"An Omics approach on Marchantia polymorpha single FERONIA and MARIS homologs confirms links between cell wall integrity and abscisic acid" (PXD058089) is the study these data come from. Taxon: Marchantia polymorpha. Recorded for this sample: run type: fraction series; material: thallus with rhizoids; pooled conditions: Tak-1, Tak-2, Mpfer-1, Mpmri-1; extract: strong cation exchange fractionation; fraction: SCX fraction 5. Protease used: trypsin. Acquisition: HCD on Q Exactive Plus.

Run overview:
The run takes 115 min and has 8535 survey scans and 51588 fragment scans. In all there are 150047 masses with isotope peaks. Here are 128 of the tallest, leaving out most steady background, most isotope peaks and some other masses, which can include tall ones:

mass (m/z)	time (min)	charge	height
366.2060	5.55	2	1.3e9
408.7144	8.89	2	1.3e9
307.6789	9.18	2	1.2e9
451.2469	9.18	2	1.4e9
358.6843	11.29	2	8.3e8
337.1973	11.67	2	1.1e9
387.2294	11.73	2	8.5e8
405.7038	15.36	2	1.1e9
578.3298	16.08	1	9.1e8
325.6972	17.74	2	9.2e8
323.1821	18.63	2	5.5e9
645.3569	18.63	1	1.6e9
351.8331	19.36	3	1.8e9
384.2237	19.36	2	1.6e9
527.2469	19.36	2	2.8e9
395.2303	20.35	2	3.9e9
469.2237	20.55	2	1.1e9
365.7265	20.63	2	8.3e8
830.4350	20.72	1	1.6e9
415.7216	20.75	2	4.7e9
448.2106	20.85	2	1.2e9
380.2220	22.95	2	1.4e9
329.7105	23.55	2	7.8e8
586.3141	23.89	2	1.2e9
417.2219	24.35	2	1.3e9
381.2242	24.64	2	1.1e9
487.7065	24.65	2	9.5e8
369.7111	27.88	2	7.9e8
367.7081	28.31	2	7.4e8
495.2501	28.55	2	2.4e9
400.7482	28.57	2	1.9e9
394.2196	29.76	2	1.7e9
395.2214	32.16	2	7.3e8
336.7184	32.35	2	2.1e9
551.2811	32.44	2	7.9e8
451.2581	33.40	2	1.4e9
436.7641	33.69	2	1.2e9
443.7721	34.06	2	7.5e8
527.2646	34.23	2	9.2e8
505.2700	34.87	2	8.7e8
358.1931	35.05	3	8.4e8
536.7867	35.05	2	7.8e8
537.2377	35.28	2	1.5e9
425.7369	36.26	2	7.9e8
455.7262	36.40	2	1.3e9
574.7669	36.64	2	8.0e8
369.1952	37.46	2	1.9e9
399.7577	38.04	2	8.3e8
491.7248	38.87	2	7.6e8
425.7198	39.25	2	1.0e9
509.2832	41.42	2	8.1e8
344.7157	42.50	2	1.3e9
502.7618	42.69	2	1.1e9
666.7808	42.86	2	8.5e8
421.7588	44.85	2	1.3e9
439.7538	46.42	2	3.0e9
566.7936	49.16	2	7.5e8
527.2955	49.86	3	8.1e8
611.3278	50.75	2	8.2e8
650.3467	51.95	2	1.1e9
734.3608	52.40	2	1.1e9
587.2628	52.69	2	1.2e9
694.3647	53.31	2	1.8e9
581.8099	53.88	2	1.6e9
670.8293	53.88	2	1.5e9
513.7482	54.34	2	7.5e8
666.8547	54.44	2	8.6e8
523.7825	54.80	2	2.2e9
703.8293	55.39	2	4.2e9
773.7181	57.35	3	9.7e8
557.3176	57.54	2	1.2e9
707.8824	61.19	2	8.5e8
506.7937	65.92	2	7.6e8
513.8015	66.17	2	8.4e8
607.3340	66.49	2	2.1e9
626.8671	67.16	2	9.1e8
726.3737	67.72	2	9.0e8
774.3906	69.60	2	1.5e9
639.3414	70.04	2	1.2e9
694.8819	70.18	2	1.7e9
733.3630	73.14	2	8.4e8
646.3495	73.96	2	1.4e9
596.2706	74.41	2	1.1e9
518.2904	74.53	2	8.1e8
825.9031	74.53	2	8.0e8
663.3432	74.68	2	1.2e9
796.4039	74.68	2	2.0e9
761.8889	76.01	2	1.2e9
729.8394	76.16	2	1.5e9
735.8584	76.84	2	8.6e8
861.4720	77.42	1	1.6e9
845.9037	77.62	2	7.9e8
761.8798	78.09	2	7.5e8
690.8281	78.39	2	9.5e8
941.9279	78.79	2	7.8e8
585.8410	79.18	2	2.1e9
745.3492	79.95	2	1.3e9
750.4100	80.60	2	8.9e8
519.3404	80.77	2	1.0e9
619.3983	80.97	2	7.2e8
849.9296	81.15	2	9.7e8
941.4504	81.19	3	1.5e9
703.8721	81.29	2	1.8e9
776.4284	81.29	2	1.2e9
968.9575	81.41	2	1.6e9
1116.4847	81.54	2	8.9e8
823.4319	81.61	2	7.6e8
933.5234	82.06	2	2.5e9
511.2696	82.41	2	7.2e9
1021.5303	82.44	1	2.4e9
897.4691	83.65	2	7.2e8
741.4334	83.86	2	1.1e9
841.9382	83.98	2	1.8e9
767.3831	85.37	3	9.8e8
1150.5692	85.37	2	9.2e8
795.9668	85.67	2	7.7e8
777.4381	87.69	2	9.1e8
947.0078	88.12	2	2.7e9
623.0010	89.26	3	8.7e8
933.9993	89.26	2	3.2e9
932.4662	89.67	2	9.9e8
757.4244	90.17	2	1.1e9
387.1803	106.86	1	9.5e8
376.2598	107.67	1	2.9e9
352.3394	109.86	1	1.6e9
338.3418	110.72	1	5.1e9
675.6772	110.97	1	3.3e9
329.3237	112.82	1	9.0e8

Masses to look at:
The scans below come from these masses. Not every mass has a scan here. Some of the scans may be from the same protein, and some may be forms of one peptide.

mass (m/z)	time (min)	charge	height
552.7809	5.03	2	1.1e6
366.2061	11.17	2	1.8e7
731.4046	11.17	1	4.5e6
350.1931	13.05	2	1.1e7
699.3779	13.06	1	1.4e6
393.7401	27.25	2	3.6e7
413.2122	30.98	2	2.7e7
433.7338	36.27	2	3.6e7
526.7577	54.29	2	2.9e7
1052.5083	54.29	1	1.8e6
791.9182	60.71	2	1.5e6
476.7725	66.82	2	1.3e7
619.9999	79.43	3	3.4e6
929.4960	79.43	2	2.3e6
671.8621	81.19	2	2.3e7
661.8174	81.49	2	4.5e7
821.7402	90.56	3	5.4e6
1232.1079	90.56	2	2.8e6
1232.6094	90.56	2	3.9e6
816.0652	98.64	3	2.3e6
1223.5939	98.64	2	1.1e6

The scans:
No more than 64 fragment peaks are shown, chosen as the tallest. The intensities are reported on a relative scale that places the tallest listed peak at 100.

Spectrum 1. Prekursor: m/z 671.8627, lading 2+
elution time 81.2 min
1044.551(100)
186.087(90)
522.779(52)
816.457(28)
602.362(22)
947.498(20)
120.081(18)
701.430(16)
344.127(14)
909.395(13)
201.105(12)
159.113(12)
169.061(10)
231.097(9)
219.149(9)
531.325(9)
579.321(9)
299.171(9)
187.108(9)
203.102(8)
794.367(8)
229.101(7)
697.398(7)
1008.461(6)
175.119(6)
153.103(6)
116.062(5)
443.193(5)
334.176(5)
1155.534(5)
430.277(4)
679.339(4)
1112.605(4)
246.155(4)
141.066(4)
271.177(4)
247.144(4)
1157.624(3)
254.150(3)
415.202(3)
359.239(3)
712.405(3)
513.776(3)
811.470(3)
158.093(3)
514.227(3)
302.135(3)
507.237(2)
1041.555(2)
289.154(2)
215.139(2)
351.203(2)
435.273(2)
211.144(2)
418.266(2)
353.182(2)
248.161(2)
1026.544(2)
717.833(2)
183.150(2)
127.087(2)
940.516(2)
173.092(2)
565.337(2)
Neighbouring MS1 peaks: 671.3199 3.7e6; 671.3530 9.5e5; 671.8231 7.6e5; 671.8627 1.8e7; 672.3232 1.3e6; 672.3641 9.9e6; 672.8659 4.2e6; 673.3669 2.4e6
What each peak is: y(1) = 175.119, y(2) = 246.155, y(3) = 359.239, y(4) = 430.277, y(5) = 531.325, y(6) = 602.362, y(7) = 701.430, y(8) = 816.457, y(9) = 947.498, y(10) = 1044.551, y(10)++ = 522.779, y(11) = 1157.624, y(11)++ = 579.321, b(2) = 186.087, b(3) = 299.171, y(10)-H2O = 1026.544, y(10)-H2O++ = 513.776, b(2)-NH3 = 169.061, a(2) = 158.093, a(3) = 271.177, int. AT = 173.092, int. LP-CO = 183.150, int. PM-CO = 201.105, int. LP = 211.144, int. PM = 229.101, int. PMD = 344.127, int. PMDV = 443.193
Candidate: ANLPMDVATAIAR (0.99)
Further peaks fit a co-eluting peptide: TEATEVFFAVTK, charge 2, m/z 671.85; its peaks: b(2) = 231.097, y(2) = 248.161, b(3) = 302.135, y(4) = 418.266, y(5) = 565.337, y(6) = 712.405, y(7) = 811.470, y(8) = 940.516, y(9) = 1041.555, y(10) = 1112.605

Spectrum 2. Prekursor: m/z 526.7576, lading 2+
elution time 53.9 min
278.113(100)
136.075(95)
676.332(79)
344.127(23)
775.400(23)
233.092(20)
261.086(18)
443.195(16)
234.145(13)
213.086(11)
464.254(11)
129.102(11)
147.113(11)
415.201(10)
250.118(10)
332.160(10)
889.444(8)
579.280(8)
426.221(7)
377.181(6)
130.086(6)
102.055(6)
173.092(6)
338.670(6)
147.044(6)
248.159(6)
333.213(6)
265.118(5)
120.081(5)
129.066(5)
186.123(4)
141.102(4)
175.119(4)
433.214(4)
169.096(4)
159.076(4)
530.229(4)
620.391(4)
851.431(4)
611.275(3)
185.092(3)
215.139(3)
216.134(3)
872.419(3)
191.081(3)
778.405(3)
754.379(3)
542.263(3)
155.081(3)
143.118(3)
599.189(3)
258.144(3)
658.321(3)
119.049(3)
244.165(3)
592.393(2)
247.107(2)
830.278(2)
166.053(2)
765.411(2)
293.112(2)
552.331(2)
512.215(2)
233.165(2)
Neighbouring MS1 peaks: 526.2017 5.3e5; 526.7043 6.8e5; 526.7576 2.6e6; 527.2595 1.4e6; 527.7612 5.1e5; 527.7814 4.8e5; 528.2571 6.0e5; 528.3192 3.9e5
What each peak is: y(1) = 147.113, y(2) = 234.145, y(3) = 333.213, y(4) = 464.254, y(5) = 579.280, y(6) = 676.332, y(6)++ = 338.670, y(7) = 775.400, y(8) = 889.444, b(2) = 278.113, b(3) = 377.181, y(1)-H2O = 129.102, y(1)-NH3 = 130.086, y(2)-H2O = 216.134, y(6)-H2O = 658.321, y(8)-NH3 = 872.419, b(2)-NH3 = 261.086, a(2) = 250.118, int. PD-CO = 185.092, int. PD = 213.086, int. PDM = 344.127, int. VPDM = 443.195, int. PDMVS = 530.229, immonium Y = 136.075
Candidate: YNVPDMVSK (0.99)

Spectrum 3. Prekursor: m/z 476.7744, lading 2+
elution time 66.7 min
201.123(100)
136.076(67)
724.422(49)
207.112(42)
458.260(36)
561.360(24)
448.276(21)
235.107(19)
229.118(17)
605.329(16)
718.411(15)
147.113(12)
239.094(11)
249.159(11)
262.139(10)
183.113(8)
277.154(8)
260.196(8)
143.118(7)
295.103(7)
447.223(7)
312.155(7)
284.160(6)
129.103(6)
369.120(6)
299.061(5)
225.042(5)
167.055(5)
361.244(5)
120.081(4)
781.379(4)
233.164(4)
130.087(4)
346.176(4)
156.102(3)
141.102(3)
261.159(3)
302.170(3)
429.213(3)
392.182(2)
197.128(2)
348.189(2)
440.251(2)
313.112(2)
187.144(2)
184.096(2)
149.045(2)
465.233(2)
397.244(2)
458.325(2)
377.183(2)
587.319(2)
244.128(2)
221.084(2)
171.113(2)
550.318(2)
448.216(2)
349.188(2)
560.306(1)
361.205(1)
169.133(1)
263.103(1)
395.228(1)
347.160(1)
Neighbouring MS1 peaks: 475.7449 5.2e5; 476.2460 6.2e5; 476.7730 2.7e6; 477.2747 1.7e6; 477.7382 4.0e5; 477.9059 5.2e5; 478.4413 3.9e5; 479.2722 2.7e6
What each peak is: y(1) = 147.113, y(2) = 260.196, y(3) = 361.244, y(4) = 448.276, y(5) = 561.360, y(6) = 724.422, b(2) = 229.118, b(3) = 392.182, y(1)-H2O = 129.103, y(1)-NH3 = 130.087, a(2) = 201.123, int. LY-CO = 249.159, int. LY = 277.154, int. LST-H2O = 284.160, int. LST = 302.170, int. YLST = 465.233, immonium Y = 136.076
Candidate: DLYLSTIK (0.90)
Further peaks fit a co-eluting peptide: AYLFPVDK, charge 2, m/z 476.76; its peaks: b(2) = 235.107, y(2) = 262.139, b(3) = 348.189, y(3) = 361.205, y(4) = 458.260, y(5) = 605.329, y(6) = 718.411

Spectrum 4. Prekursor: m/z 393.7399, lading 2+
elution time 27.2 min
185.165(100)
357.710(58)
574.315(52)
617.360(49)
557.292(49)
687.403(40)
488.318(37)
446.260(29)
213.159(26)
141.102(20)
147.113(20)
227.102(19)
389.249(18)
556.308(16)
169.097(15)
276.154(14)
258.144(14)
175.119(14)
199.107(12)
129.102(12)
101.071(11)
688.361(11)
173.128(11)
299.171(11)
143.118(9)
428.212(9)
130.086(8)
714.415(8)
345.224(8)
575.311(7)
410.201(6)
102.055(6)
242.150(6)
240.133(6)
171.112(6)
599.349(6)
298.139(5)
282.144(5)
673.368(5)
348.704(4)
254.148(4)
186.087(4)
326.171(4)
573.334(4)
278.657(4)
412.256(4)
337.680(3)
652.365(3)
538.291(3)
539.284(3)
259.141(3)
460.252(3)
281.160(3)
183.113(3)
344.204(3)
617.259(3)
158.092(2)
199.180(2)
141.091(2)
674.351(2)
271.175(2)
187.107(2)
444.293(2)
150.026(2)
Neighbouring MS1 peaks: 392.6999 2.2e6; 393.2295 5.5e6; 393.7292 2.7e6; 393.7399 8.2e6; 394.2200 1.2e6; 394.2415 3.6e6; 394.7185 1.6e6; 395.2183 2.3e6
What each peak is: y(1) = 147.113, y(2) = 276.154, y(4) = 446.260, y(5) = 574.315, y(6) = 687.403, y(6)++ = 344.204, b(2) = 213.159, y(1)-H2O = 129.102, y(1)-NH3 = 130.086, y(2)-H2O = 258.144, y(5)-H2O = 556.308, y(5)-NH3 = 557.292, y(5)-H2O++ = 278.657, a(2) = 185.165, int. GI-CO = 143.118, int. QG-CO = 158.092, int. GI = 171.112, int. QG = 186.087, int. LQ = 242.150, int. LQG = 299.171, int. LQGI = 412.256, int. QGIE = 428.212, immonium Q = 101.071, immonium E = 102.055
Candidate: VLQGIEK (0.80); or VIQGIEK (0.15)

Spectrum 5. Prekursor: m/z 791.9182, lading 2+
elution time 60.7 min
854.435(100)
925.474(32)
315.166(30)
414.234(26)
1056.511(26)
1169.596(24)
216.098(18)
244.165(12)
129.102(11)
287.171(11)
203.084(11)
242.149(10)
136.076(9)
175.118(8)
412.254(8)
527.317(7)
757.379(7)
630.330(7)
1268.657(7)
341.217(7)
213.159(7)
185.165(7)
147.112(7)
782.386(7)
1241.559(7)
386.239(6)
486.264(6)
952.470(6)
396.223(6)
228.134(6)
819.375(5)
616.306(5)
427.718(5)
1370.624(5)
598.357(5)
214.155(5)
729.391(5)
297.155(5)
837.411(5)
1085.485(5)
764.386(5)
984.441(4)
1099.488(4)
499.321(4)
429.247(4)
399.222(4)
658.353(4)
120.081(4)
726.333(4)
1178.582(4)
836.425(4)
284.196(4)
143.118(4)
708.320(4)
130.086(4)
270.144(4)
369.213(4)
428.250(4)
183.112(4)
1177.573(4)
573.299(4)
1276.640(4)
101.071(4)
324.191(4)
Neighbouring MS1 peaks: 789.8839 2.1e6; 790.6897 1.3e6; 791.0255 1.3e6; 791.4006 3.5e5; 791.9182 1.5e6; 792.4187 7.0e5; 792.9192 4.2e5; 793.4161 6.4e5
What each peak is: y(1) = 147.112, y(4) = 429.247, y(5) = 486.264, y(6) = 573.299, y(8) = 757.379, y(9) = 854.435, y(9)++ = 427.718, y(10) = 925.474, y(11) = 1056.511, y(12) = 1169.596, y(13) = 1268.657, b(3) = 216.098, b(4) = 315.166, b(5) = 414.234, b(6) = 527.317, b(7) = 658.353, b(8) = 729.391, y(1)-H2O = 129.102, y(1)-NH3 = 130.086, y(9)-H2O = 836.425, y(9)-NH3 = 837.411, b(4)-H2O = 297.155, b(5)-H2O = 396.223, a(4) = 287.171, a(5) = 386.239, a(6) = 499.321, int. VI-CO = 185.165, int. MA = 203.084, int. VI = 213.159, int. GAV = 228.134
Candidate: SGAVVIMAPPSSGPANK (0.99)

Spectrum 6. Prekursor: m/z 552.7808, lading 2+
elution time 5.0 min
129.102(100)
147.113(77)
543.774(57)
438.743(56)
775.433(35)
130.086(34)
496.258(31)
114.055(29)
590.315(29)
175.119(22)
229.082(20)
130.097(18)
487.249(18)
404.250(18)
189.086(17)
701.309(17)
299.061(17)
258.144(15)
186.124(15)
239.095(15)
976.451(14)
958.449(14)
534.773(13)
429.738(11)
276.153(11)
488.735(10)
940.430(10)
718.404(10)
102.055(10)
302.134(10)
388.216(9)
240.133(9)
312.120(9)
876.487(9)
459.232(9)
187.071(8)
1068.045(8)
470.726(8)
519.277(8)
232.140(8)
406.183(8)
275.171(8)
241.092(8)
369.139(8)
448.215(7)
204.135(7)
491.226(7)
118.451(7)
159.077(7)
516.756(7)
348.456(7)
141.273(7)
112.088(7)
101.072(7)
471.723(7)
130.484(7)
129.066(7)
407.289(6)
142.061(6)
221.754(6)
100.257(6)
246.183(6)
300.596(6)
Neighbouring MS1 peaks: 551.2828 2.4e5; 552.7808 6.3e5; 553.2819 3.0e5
What each peak is: y(1) = 147.113, y(2) = 276.153, y(3) = 404.250, y(4) = 519.277, y(5) = 590.315, y(6) = 718.404, y(7) = 775.433, y(7)++ = 388.216, y(8) = 876.487, y(8)++ = 438.743, y(9)++ = 496.258, b(1) = 114.055, b(2) = 229.082, b(7) = 701.309, b(9) = 958.449, y(1)-H2O = 129.102, y(1)-NH3 = 130.086, y(2)-H2O = 258.144, y(8)-H2O++ = 429.738, y(9)-H2O++ = 487.249, b(3)-H2O = 312.120, b(4)-H2O = 369.139, b(9)-H2O = 940.430, b(9)-H2O++ = 470.726, a(3) = 302.134, parent-H2O++ = 543.774, int. TG = 159.077, int. GK = 186.124, int. AD = 187.071, immonium E = 102.055
Candidate: [Acetyl]-ADTGKADKEK (0.99)

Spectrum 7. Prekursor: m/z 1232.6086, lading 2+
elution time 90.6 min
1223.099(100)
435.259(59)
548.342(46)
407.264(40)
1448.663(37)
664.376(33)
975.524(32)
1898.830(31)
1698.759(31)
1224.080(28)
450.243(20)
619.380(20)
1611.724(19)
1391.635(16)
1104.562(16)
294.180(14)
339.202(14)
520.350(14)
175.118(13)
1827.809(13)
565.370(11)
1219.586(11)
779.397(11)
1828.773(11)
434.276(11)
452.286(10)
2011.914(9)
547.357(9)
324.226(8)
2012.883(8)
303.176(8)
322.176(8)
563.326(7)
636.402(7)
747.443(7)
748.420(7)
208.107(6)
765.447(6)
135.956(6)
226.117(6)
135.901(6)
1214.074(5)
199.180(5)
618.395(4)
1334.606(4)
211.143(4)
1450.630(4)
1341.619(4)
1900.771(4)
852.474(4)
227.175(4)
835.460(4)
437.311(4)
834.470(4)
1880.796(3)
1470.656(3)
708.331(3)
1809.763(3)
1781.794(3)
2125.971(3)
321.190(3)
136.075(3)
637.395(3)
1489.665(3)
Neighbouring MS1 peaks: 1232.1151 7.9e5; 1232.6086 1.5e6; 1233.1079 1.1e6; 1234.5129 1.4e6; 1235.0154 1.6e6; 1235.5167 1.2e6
What each peak is: y(1) = 175.118, y(2) = 303.176, y(3) = 450.243, y(4) = 563.326, y(5) = 664.376, y(6) = 779.397, y(8) = 975.524, y(9) = 1104.562, y(10) = 1219.586, y(11) = 1334.606, y(12) = 1391.635, y(13) = 1448.663, y(14) = 1611.724, y(15) = 1698.759, y(16) = 1827.809, y(17) = 1898.830, y(18) = 2011.914, b(2) = 226.117, b(3) = 339.202, b(4) = 452.286, b(5) = 565.370, b(6) = 636.402, b(7) = 765.447, b(8) = 852.474, y(16)-H2O = 1809.763, y(17)-H2O = 1880.796, b(2)-H2O = 208.107, b(3)-H2O = 321.190, b(3)-NH3 = 322.176, b(4)-H2O = 434.276, b(4)-NH3 = 435.259, b(5)-H2O = 547.357, b(5)-NH3 = 548.342, b(6)-H2O = 618.395, b(6)-NH3 = 619.380, b(7)-H2O = 747.443, b(7)-NH3 = 748.420, b(8)-H2O = 834.470, b(8)-NH3 = 835.460, b(13)-H2O = 1341.619, b(14)-H2O = 1470.656, b(17)-H2O = 1781.794, parent-H2O++ = 1223.099, int. LL-CO = 199.180, int. PL = 211.143, int. LL = 227.175, int. PLL = 324.226, int. PLLI = 437.311, immonium Y = 136.075
Candidate: QPLLIAESYGGDDEPVDTIFQR via the M+1 peak (0.99)

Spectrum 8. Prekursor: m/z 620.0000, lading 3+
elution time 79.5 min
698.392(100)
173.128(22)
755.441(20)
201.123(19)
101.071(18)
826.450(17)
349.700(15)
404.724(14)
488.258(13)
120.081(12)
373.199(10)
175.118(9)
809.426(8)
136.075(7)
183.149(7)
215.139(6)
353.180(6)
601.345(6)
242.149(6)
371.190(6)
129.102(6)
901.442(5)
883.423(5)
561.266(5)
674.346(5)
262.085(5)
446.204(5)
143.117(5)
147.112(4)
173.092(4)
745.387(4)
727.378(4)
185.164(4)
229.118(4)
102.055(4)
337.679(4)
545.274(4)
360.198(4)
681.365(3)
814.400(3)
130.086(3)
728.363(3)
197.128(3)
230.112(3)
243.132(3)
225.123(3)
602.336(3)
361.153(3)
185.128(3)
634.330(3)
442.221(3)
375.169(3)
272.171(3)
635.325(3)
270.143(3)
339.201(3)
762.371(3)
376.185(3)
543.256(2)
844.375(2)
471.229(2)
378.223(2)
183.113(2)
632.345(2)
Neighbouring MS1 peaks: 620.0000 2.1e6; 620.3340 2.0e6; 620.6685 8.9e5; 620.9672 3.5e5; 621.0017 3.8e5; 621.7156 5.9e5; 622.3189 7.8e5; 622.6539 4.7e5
What each peak is: y(1) = 175.118, y(3) = 360.198, y(4) = 488.258, y(5) = 601.345, y(6) = 698.392, y(6)++ = 349.700, y(7) = 826.450, b(2) = 201.123, b(5) = 561.266, b(6) = 674.346, b(7) = 745.387, y(4)-NH3 = 471.229, y(6)-NH3 = 681.365, y(7)-NH3 = 809.426, b(2)-H2O = 183.113, b(5)-H2O = 543.256, b(7)-H2O = 727.378, b(7)-NH3 = 728.363, b(8)-H2O = 814.400, b(9)-H2O = 901.442, a(2) = 173.128, int. IA = 185.128, int. IQ = 242.149, int. NM[Oxidation] = 262.085, int. IQP = 339.201, int. VNM[Oxidation] = 361.153, int. NM[Oxidation]I = 375.169, int. NM[Oxidation]IA = 446.204, immonium Q = 101.071
Candidate: TVVNM[Oxidation]IASSIQPIQNAR (0.99)

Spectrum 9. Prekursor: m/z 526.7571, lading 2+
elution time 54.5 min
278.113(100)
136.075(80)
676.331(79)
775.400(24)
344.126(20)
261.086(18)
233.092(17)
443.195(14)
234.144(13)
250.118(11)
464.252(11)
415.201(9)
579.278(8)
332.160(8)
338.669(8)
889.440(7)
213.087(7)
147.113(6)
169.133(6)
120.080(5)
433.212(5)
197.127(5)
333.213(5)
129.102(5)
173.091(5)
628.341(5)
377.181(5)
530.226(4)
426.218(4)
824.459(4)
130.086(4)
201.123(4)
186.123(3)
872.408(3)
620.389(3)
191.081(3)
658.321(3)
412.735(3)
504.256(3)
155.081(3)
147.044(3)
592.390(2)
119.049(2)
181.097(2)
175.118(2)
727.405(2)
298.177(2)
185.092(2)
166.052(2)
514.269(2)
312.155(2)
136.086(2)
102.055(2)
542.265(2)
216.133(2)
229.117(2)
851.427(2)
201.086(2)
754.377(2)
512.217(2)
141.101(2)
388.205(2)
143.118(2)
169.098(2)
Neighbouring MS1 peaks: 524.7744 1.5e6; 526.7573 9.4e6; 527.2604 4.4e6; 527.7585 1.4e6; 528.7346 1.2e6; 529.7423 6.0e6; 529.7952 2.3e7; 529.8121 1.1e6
The same precursor as scan 2. The peaks in common include scan 2's y(2), y(3), y(4), y(5), y(6), y(6)++, y(7) and y(8).
What each peak is: y(1) = 147.113, y(2) = 234.144, y(3) = 333.213, y(4) = 464.252, y(5) = 579.278, y(6) = 676.331, y(6)++ = 338.669, y(7) = 775.400, y(7)++ = 388.205, y(8) = 889.440, b(2) = 278.113, b(3) = 377.181, y(1)-H2O = 129.102, y(1)-NH3 = 130.086, y(2)-H2O = 216.133, y(6)-H2O = 658.321, y(8)-NH3 = 872.408, b(2)-NH3 = 261.086, a(2) = 250.118, int. VP-CO = 169.133, int. PD-CO = 185.092, int. VP = 197.127, int. PD = 213.087, int. VPD = 312.155, int. PDM = 344.126, int. VPDM = 443.195, int. PDMVS = 530.226, immonium Y = 136.075
Candidate: YNVPDMVSK (0.99)

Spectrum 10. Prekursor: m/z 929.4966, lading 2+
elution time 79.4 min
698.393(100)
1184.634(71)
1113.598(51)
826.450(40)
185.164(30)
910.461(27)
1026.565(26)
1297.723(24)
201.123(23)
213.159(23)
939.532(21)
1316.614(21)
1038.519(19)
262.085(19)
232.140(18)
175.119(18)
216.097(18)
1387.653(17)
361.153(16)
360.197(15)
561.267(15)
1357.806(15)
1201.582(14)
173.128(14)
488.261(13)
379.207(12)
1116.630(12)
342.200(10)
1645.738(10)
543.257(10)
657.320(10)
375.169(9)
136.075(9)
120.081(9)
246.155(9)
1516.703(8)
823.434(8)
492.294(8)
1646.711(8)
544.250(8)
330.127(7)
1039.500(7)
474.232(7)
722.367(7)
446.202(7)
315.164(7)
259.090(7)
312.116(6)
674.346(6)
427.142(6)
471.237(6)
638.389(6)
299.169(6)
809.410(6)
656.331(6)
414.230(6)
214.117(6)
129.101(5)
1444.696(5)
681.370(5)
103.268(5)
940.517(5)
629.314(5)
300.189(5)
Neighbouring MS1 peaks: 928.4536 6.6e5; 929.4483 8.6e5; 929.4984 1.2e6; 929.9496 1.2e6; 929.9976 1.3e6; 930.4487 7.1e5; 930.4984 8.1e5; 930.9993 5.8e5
Same neutral mass as scan 8, in a different charge state and at about the same time. Shared peaks include that scan's b(2), b(5), b(6), y(1), y(3), y(4), y(6) and y(7).
What each peak is: y(1) = 175.119, y(2) = 246.155, y(3) = 360.197, y(4) = 488.261, y(6) = 698.393, y(7) = 826.450, y(8) = 939.532, y(9) = 1026.565, y(10) = 1113.598, y(11) = 1184.634, y(12) = 1297.723, b(2) = 201.123, b(3) = 300.189, b(4) = 414.230, b(5) = 561.267, b(6) = 674.346, y(6)-NH3 = 681.370, b(5)-H2O = 543.257, b(6)-NH3 = 657.320, a(2) = 173.128, int. VN = 214.117, int. NM[Oxidation] = 262.085, int. VNM[Oxidation] = 361.153, int. NM[Oxidation]I = 375.169, int. NM[Oxidation]IA = 446.202
Candidate: TVVNM[Oxidation]IASSIQPIQNAR (0.99)
Further peaks fit a co-eluting peptide: LVEEADYQSTTELFGR, charge 2, m/z 929.45; its peaks: b(2) = 213.159, y(2) = 232.140, b(3) = 342.200, y(3) = 379.207, y(4) = 492.294, y(8) = 910.461, y(9) = 1038.519, y(10) = 1201.582, y(11) = 1316.614, y(12) = 1387.653, y(14) = 1645.738

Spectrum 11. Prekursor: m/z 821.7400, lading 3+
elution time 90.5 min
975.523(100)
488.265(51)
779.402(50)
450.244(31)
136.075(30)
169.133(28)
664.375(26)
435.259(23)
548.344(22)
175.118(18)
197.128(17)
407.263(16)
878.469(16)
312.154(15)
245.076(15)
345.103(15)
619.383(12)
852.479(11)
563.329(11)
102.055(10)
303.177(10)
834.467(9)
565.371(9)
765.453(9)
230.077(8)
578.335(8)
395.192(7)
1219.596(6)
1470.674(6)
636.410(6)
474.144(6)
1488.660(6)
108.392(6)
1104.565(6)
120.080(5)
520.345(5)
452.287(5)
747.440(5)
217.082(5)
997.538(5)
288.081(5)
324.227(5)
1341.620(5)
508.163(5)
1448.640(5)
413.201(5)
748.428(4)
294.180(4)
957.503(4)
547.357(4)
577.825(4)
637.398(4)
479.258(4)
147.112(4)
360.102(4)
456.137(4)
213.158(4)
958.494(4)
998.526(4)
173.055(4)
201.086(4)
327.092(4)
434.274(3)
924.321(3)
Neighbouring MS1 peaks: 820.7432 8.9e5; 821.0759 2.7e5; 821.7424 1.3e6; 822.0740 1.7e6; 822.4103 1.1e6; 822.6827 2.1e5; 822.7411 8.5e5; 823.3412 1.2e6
What each peak is: y(1) = 175.118, y(2) = 303.177, y(3) = 450.244, y(4) = 563.329, y(5) = 664.375, y(6) = 779.402, y(7) = 878.469, y(8) = 975.523, y(8)++ = 488.265, y(9) = 1104.565, y(10) = 1219.596, b(4) = 452.287, b(5) = 565.371, b(6) = 636.410, b(7) = 765.453, b(8) = 852.479, y(8)-H2O = 957.503, y(8)-NH3 = 958.494, y(8)-H2O++ = 479.258, b(4)-H2O = 434.274, b(4)-NH3 = 435.259, b(5)-H2O = 547.357, b(5)-NH3 = 548.344, b(6)-NH3 = 619.383, b(7)-H2O = 747.440, b(7)-NH3 = 748.428, b(8)-H2O = 834.467, b(9)-H2O = 997.538, b(9)-NH3 = 998.526, b(13)-H2O = 1341.620, b(14)-H2O = 1470.674, int. PV-CO = 169.133, int. GD = 173.055, int. PV = 197.128, int. AE = 201.086, int. ES = 217.082, int. GGD = 230.077, int. DE = 245.076, int. GDD = 288.081, int. PVD = 312.154, int. PLL = 324.227, int. GGDD = 345.103, int. DDE = 360.102, int. PVDT = 413.201, immonium E = 102.055, immonium F = 120.080, immonium Y = 136.075
Candidate: QPLLIAESYGGDDEPVDTIFQR (0.99)

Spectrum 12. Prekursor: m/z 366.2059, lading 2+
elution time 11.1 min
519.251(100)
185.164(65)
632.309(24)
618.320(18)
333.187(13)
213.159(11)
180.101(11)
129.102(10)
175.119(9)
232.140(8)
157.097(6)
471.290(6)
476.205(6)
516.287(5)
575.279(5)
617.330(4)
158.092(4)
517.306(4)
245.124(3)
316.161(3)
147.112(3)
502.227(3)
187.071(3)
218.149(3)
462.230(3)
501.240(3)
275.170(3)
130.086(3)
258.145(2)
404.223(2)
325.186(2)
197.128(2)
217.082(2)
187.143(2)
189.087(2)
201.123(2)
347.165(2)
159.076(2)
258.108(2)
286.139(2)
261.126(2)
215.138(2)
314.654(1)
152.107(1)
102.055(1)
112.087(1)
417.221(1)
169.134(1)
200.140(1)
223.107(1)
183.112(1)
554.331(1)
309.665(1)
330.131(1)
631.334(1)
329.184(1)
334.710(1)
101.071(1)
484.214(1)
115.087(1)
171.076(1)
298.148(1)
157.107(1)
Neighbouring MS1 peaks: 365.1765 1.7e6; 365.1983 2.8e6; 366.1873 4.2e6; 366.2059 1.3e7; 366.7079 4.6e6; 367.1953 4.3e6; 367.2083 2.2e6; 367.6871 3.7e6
What each peak is: y(1) = 175.119, y(3) = 333.187, y(4) = 462.230, y(5) = 519.251, y(6) = 618.320, y(6)++ = 309.665, b(2) = 213.159, y(1)-H2O = 157.107, y(1)-NH3 = 158.092, y(2)-NH3 = 245.124, y(3)-NH3 = 316.161, y(4)-NH3++ = 223.107, y(5)-H2O = 501.240, y(5)-NH3 = 502.227, a(2) = 185.164, int. VG-CO = 129.102, int. VG = 157.097, int. AS = 159.076, int. GE = 187.071, int. GEA = 258.108, int. VGE = 286.139, immonium E = 102.055, immonium R-NH3 = 112.087
Candidate: LVGEASR (0.99)

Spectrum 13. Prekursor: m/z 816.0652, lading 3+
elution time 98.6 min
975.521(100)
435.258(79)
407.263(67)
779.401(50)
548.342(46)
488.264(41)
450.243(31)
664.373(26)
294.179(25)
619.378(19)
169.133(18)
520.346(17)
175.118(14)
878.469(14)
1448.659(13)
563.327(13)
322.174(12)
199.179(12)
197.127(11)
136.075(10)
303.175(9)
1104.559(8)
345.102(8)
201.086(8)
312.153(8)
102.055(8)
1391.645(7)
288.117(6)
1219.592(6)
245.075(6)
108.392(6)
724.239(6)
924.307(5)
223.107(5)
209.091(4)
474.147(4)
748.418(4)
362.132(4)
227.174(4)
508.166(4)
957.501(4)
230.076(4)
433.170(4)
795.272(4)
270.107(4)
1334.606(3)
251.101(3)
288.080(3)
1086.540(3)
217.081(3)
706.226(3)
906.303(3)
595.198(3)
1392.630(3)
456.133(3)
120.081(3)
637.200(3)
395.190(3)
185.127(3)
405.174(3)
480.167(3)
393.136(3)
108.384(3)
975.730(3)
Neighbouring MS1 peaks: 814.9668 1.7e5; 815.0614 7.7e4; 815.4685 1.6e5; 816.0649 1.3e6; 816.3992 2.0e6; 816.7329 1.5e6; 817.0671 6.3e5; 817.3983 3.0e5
Compared with scan 11, the neutral mass is about 17.02 Da lighter. The peaks in common include scan 11's y(4), y(5), y(6), y(7), y(8), y(8)++, y(9) and y(10). Moved by the same mass: that scan's b(4) to 435.258, b(5) to 548.342, b(6) to 619.378, b(7) to 748.418.
What each peak is: y(1) = 175.118, y(2) = 303.175, y(3) = 450.243, y(4) = 563.327, y(5) = 664.373, y(6) = 779.401, y(7) = 878.469, y(8) = 975.521, y(8)++ = 488.264, y(9) = 1104.559, y(10) = 1219.592, y(11) = 1334.606, y(12) = 1391.645, y(13) = 1448.659, b(2) = 209.091, b(3) = 322.174, b(4) = 435.258, b(5) = 548.342, b(6) = 619.378, b(7) = 748.418, y(8)-H2O = 957.501, a(3) = 294.179, a(4) = 407.263, a(5) = 520.346, int. PV-CO = 169.133, int. IA = 185.127, int. PV = 197.127, int. LL-CO = 199.179, int. AE = 201.086, int. ES = 217.081, int. SY-CO = 223.107, int. LL = 227.174, int. GGD = 230.076, int. DE = 245.075, int. SY = 251.101, int. AES-H2O = 270.107, int. GDD = 288.080, int. AES = 288.117, int. PVD = 312.153, int. GGDD = 345.102, int. YGGD = 393.136, immonium E = 102.055, immonium F = 120.081, immonium Y = 136.075
Candidate: [Gln->pyro-Glu]-QPLLIAESYGGDDEPVDTIFQR (0.99)

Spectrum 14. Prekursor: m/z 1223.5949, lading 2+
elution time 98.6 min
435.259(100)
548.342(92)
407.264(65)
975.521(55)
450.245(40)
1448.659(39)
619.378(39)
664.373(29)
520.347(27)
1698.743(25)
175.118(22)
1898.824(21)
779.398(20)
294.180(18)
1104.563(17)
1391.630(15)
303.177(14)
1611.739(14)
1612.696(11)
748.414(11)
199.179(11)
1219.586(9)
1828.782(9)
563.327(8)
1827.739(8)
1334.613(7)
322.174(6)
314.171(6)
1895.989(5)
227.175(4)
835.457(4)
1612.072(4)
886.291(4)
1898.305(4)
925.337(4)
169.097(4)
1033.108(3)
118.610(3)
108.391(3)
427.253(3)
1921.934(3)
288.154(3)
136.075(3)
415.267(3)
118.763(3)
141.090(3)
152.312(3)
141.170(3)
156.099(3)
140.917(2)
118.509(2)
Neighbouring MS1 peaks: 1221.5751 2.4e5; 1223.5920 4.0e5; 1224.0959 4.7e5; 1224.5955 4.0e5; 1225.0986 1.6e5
Same neutral mass as scan 13, at another charge and at about the same time. Shared peaks include that scan's y(5), y(6), y(8), y(9), y(10), y(11), y(12) and y(13).
What each peak is: y(1) = 175.118, y(2) = 303.177, y(3) = 450.245, y(4) = 563.327, y(5) = 664.373, y(6) = 779.398, y(8) = 975.521, y(9) = 1104.563, y(10) = 1219.586, y(11) = 1334.613, y(12) = 1391.630, y(13) = 1448.659, y(15) = 1698.743, y(17) = 1898.824, b(3) = 322.174, b(4) = 435.259, b(5) = 548.342, b(6) = 619.378, b(7) = 748.414, b(8) = 835.457, a(3) = 294.180, a(4) = 407.264, a(5) = 520.347, int. LL-CO = 199.179, int. LL = 227.175, int. IAE = 314.171, int. LIAE = 427.253, immonium Y = 136.075
Candidate: [Gln->pyro-Glu]-QPLLIAESYGGDDEPVDTIFQR (0.99)

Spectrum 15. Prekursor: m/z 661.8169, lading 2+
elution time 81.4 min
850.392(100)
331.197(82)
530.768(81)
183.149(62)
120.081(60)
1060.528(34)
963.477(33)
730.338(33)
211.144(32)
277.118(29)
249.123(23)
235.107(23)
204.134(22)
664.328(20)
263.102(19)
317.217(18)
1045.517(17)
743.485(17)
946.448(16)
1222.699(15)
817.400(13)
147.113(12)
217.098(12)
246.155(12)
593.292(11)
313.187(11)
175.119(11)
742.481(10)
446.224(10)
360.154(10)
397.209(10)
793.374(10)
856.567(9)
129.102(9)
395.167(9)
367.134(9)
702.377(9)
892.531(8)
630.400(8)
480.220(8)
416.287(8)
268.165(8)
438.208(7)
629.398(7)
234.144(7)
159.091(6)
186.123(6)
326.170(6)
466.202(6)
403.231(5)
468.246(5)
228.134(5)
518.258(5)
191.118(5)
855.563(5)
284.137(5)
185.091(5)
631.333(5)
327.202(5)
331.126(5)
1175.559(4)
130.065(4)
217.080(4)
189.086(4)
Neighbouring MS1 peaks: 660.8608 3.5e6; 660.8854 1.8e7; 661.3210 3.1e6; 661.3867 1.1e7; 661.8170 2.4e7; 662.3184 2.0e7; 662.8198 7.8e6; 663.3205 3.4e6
What each peak is: y(1) = 147.113, y(2) = 234.144, y(3) = 331.197, y(4) = 446.224, y(5) = 593.292, y(6) = 664.328, y(7) = 793.374, y(8) = 850.392, y(9) = 963.477, y(10) = 1060.528, y(10)++ = 530.768, y(11) = 1175.559, b(2) = 263.102, b(3) = 360.154, b(7) = 730.338, y(1)-H2O = 129.102, y(3)-H2O = 313.187, y(9)-NH3 = 946.448, a(2) = 235.107, int. PL-CO = 183.149, int. PS = 185.091, int. PL = 211.144, int. PLG = 268.165, int. DPL = 326.170, int. PLGE = 397.209, int. PLGEA = 468.246, immonium F = 120.081
Candidate: FDPLGEAFDPSK (0.99)

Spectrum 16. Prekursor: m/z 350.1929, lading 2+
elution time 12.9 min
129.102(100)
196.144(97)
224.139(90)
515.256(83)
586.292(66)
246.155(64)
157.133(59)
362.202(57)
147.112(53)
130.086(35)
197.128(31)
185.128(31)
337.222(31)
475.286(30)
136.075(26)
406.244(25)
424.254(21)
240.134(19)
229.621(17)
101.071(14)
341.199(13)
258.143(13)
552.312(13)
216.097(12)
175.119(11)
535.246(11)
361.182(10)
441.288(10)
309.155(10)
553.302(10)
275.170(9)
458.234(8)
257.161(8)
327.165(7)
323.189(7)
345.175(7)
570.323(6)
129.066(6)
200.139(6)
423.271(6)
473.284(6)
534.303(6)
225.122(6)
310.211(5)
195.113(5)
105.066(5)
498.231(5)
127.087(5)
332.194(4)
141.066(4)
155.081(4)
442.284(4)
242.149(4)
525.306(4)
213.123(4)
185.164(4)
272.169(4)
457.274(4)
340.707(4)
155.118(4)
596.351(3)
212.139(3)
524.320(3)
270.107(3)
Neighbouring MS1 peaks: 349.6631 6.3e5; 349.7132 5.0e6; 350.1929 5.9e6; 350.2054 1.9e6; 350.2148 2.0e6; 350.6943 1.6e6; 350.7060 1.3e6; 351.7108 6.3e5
What each peak is: y(1) = 175.119, y(2) = 246.155, y(3) = 361.182, y(4) = 458.234, y(4)++ = 229.621, y(5) = 515.256, y(6) = 586.292, b(2) = 185.128, b(3) = 242.149, y(5)-NH3 = 498.231, b(3)-H2O = 224.139, a(2) = 157.133, int. GPD = 270.107
Candidate: LAGPDAR (0.99)

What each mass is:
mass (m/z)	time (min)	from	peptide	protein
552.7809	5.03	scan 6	[Acetyl]-ADTGKADKEK	glutathione transferase (A0A176WF49)
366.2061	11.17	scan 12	LVGEASR	NAD(P)-binding domain-containing protein (A0AAF6ANF0)
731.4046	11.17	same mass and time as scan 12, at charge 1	LVGEASR	NAD(P)-binding domain-containing protein (A0AAF6ANF0)
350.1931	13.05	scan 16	LAGPDAR	glutathione transferase (A0A176WF49)
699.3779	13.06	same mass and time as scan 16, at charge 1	LAGPDAR	glutathione transferase (A0A176WF49)
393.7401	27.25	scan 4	VLQGIEK (I or L uncertain)	glutathione transferase (A0A176WF49)
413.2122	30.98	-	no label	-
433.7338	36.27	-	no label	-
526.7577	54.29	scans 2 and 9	YNVPDMVSK	Flavodoxin-like domain-containing protein (A0A176WRJ6)
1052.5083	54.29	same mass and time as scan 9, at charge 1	YNVPDMVSK	Flavodoxin-like domain-containing protein (A0A176WRJ6)
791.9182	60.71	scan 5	SGAVVIMAPPSSGPANK	Flavodoxin-like domain-containing protein (A0A176WRJ6)
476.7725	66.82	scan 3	DLYLSTIK	Flavodoxin-like domain-containing protein (A0A176WRJ6)
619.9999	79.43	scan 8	TVVNM[Oxidation]IASSIQPIQNAR	glutathione transferase (A0A176WF49)
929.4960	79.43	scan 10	TVVNM[Oxidation]IASSIQPIQNAR	glutathione transferase (A0A176WF49)
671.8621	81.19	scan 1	ANLPMDVATAIAR	Flavodoxin-like domain-containing protein (A0A176WRJ6)
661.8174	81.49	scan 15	FDPLGEAFDPSK	GrpE protein homolog (A0AAF6C1G5)
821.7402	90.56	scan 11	QPLLIAESYGGDDEPVDTIFQR	Flavodoxin-like domain-containing protein (A0A176WRJ6)
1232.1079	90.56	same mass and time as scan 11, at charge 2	QPLLIAESYGGDDEPVDTIFQR	Flavodoxin-like domain-containing protein (A0A176WRJ6)
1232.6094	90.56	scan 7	QPLLIAESYGGDDEPVDTIFQR via the M+1 peak	Flavodoxin-like domain-containing protein (A0A176WRJ6)
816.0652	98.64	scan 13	[Gln->pyro-Glu]-QPLLIAESYGGDDEPVDTIFQR	Flavodoxin-like domain-containing protein (A0A176WRJ6)
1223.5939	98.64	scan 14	[Gln->pyro-Glu]-QPLLIAESYGGDDEPVDTIFQR	Flavodoxin-like domain-containing protein (A0A176WRJ6)

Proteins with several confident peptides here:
- Scans 1, 2, 3, 5, 7, 9, 11, 13 and 14: 5 peptides of Flavodoxin-like domain-containing protein (AXG93_4461s1430, A0A176WRJ6). These scans cover residues 159-166, 330-338, 403-419, 433-454 and 503-515 of its 662 residues.
- Scans 4, 6, 8, 10 and 16: 4 peptides of glutathione transferase (AXG93_4874s1100, A0A176WF49). These scans cover residues 2-11 and 110-140 of its 411 residues.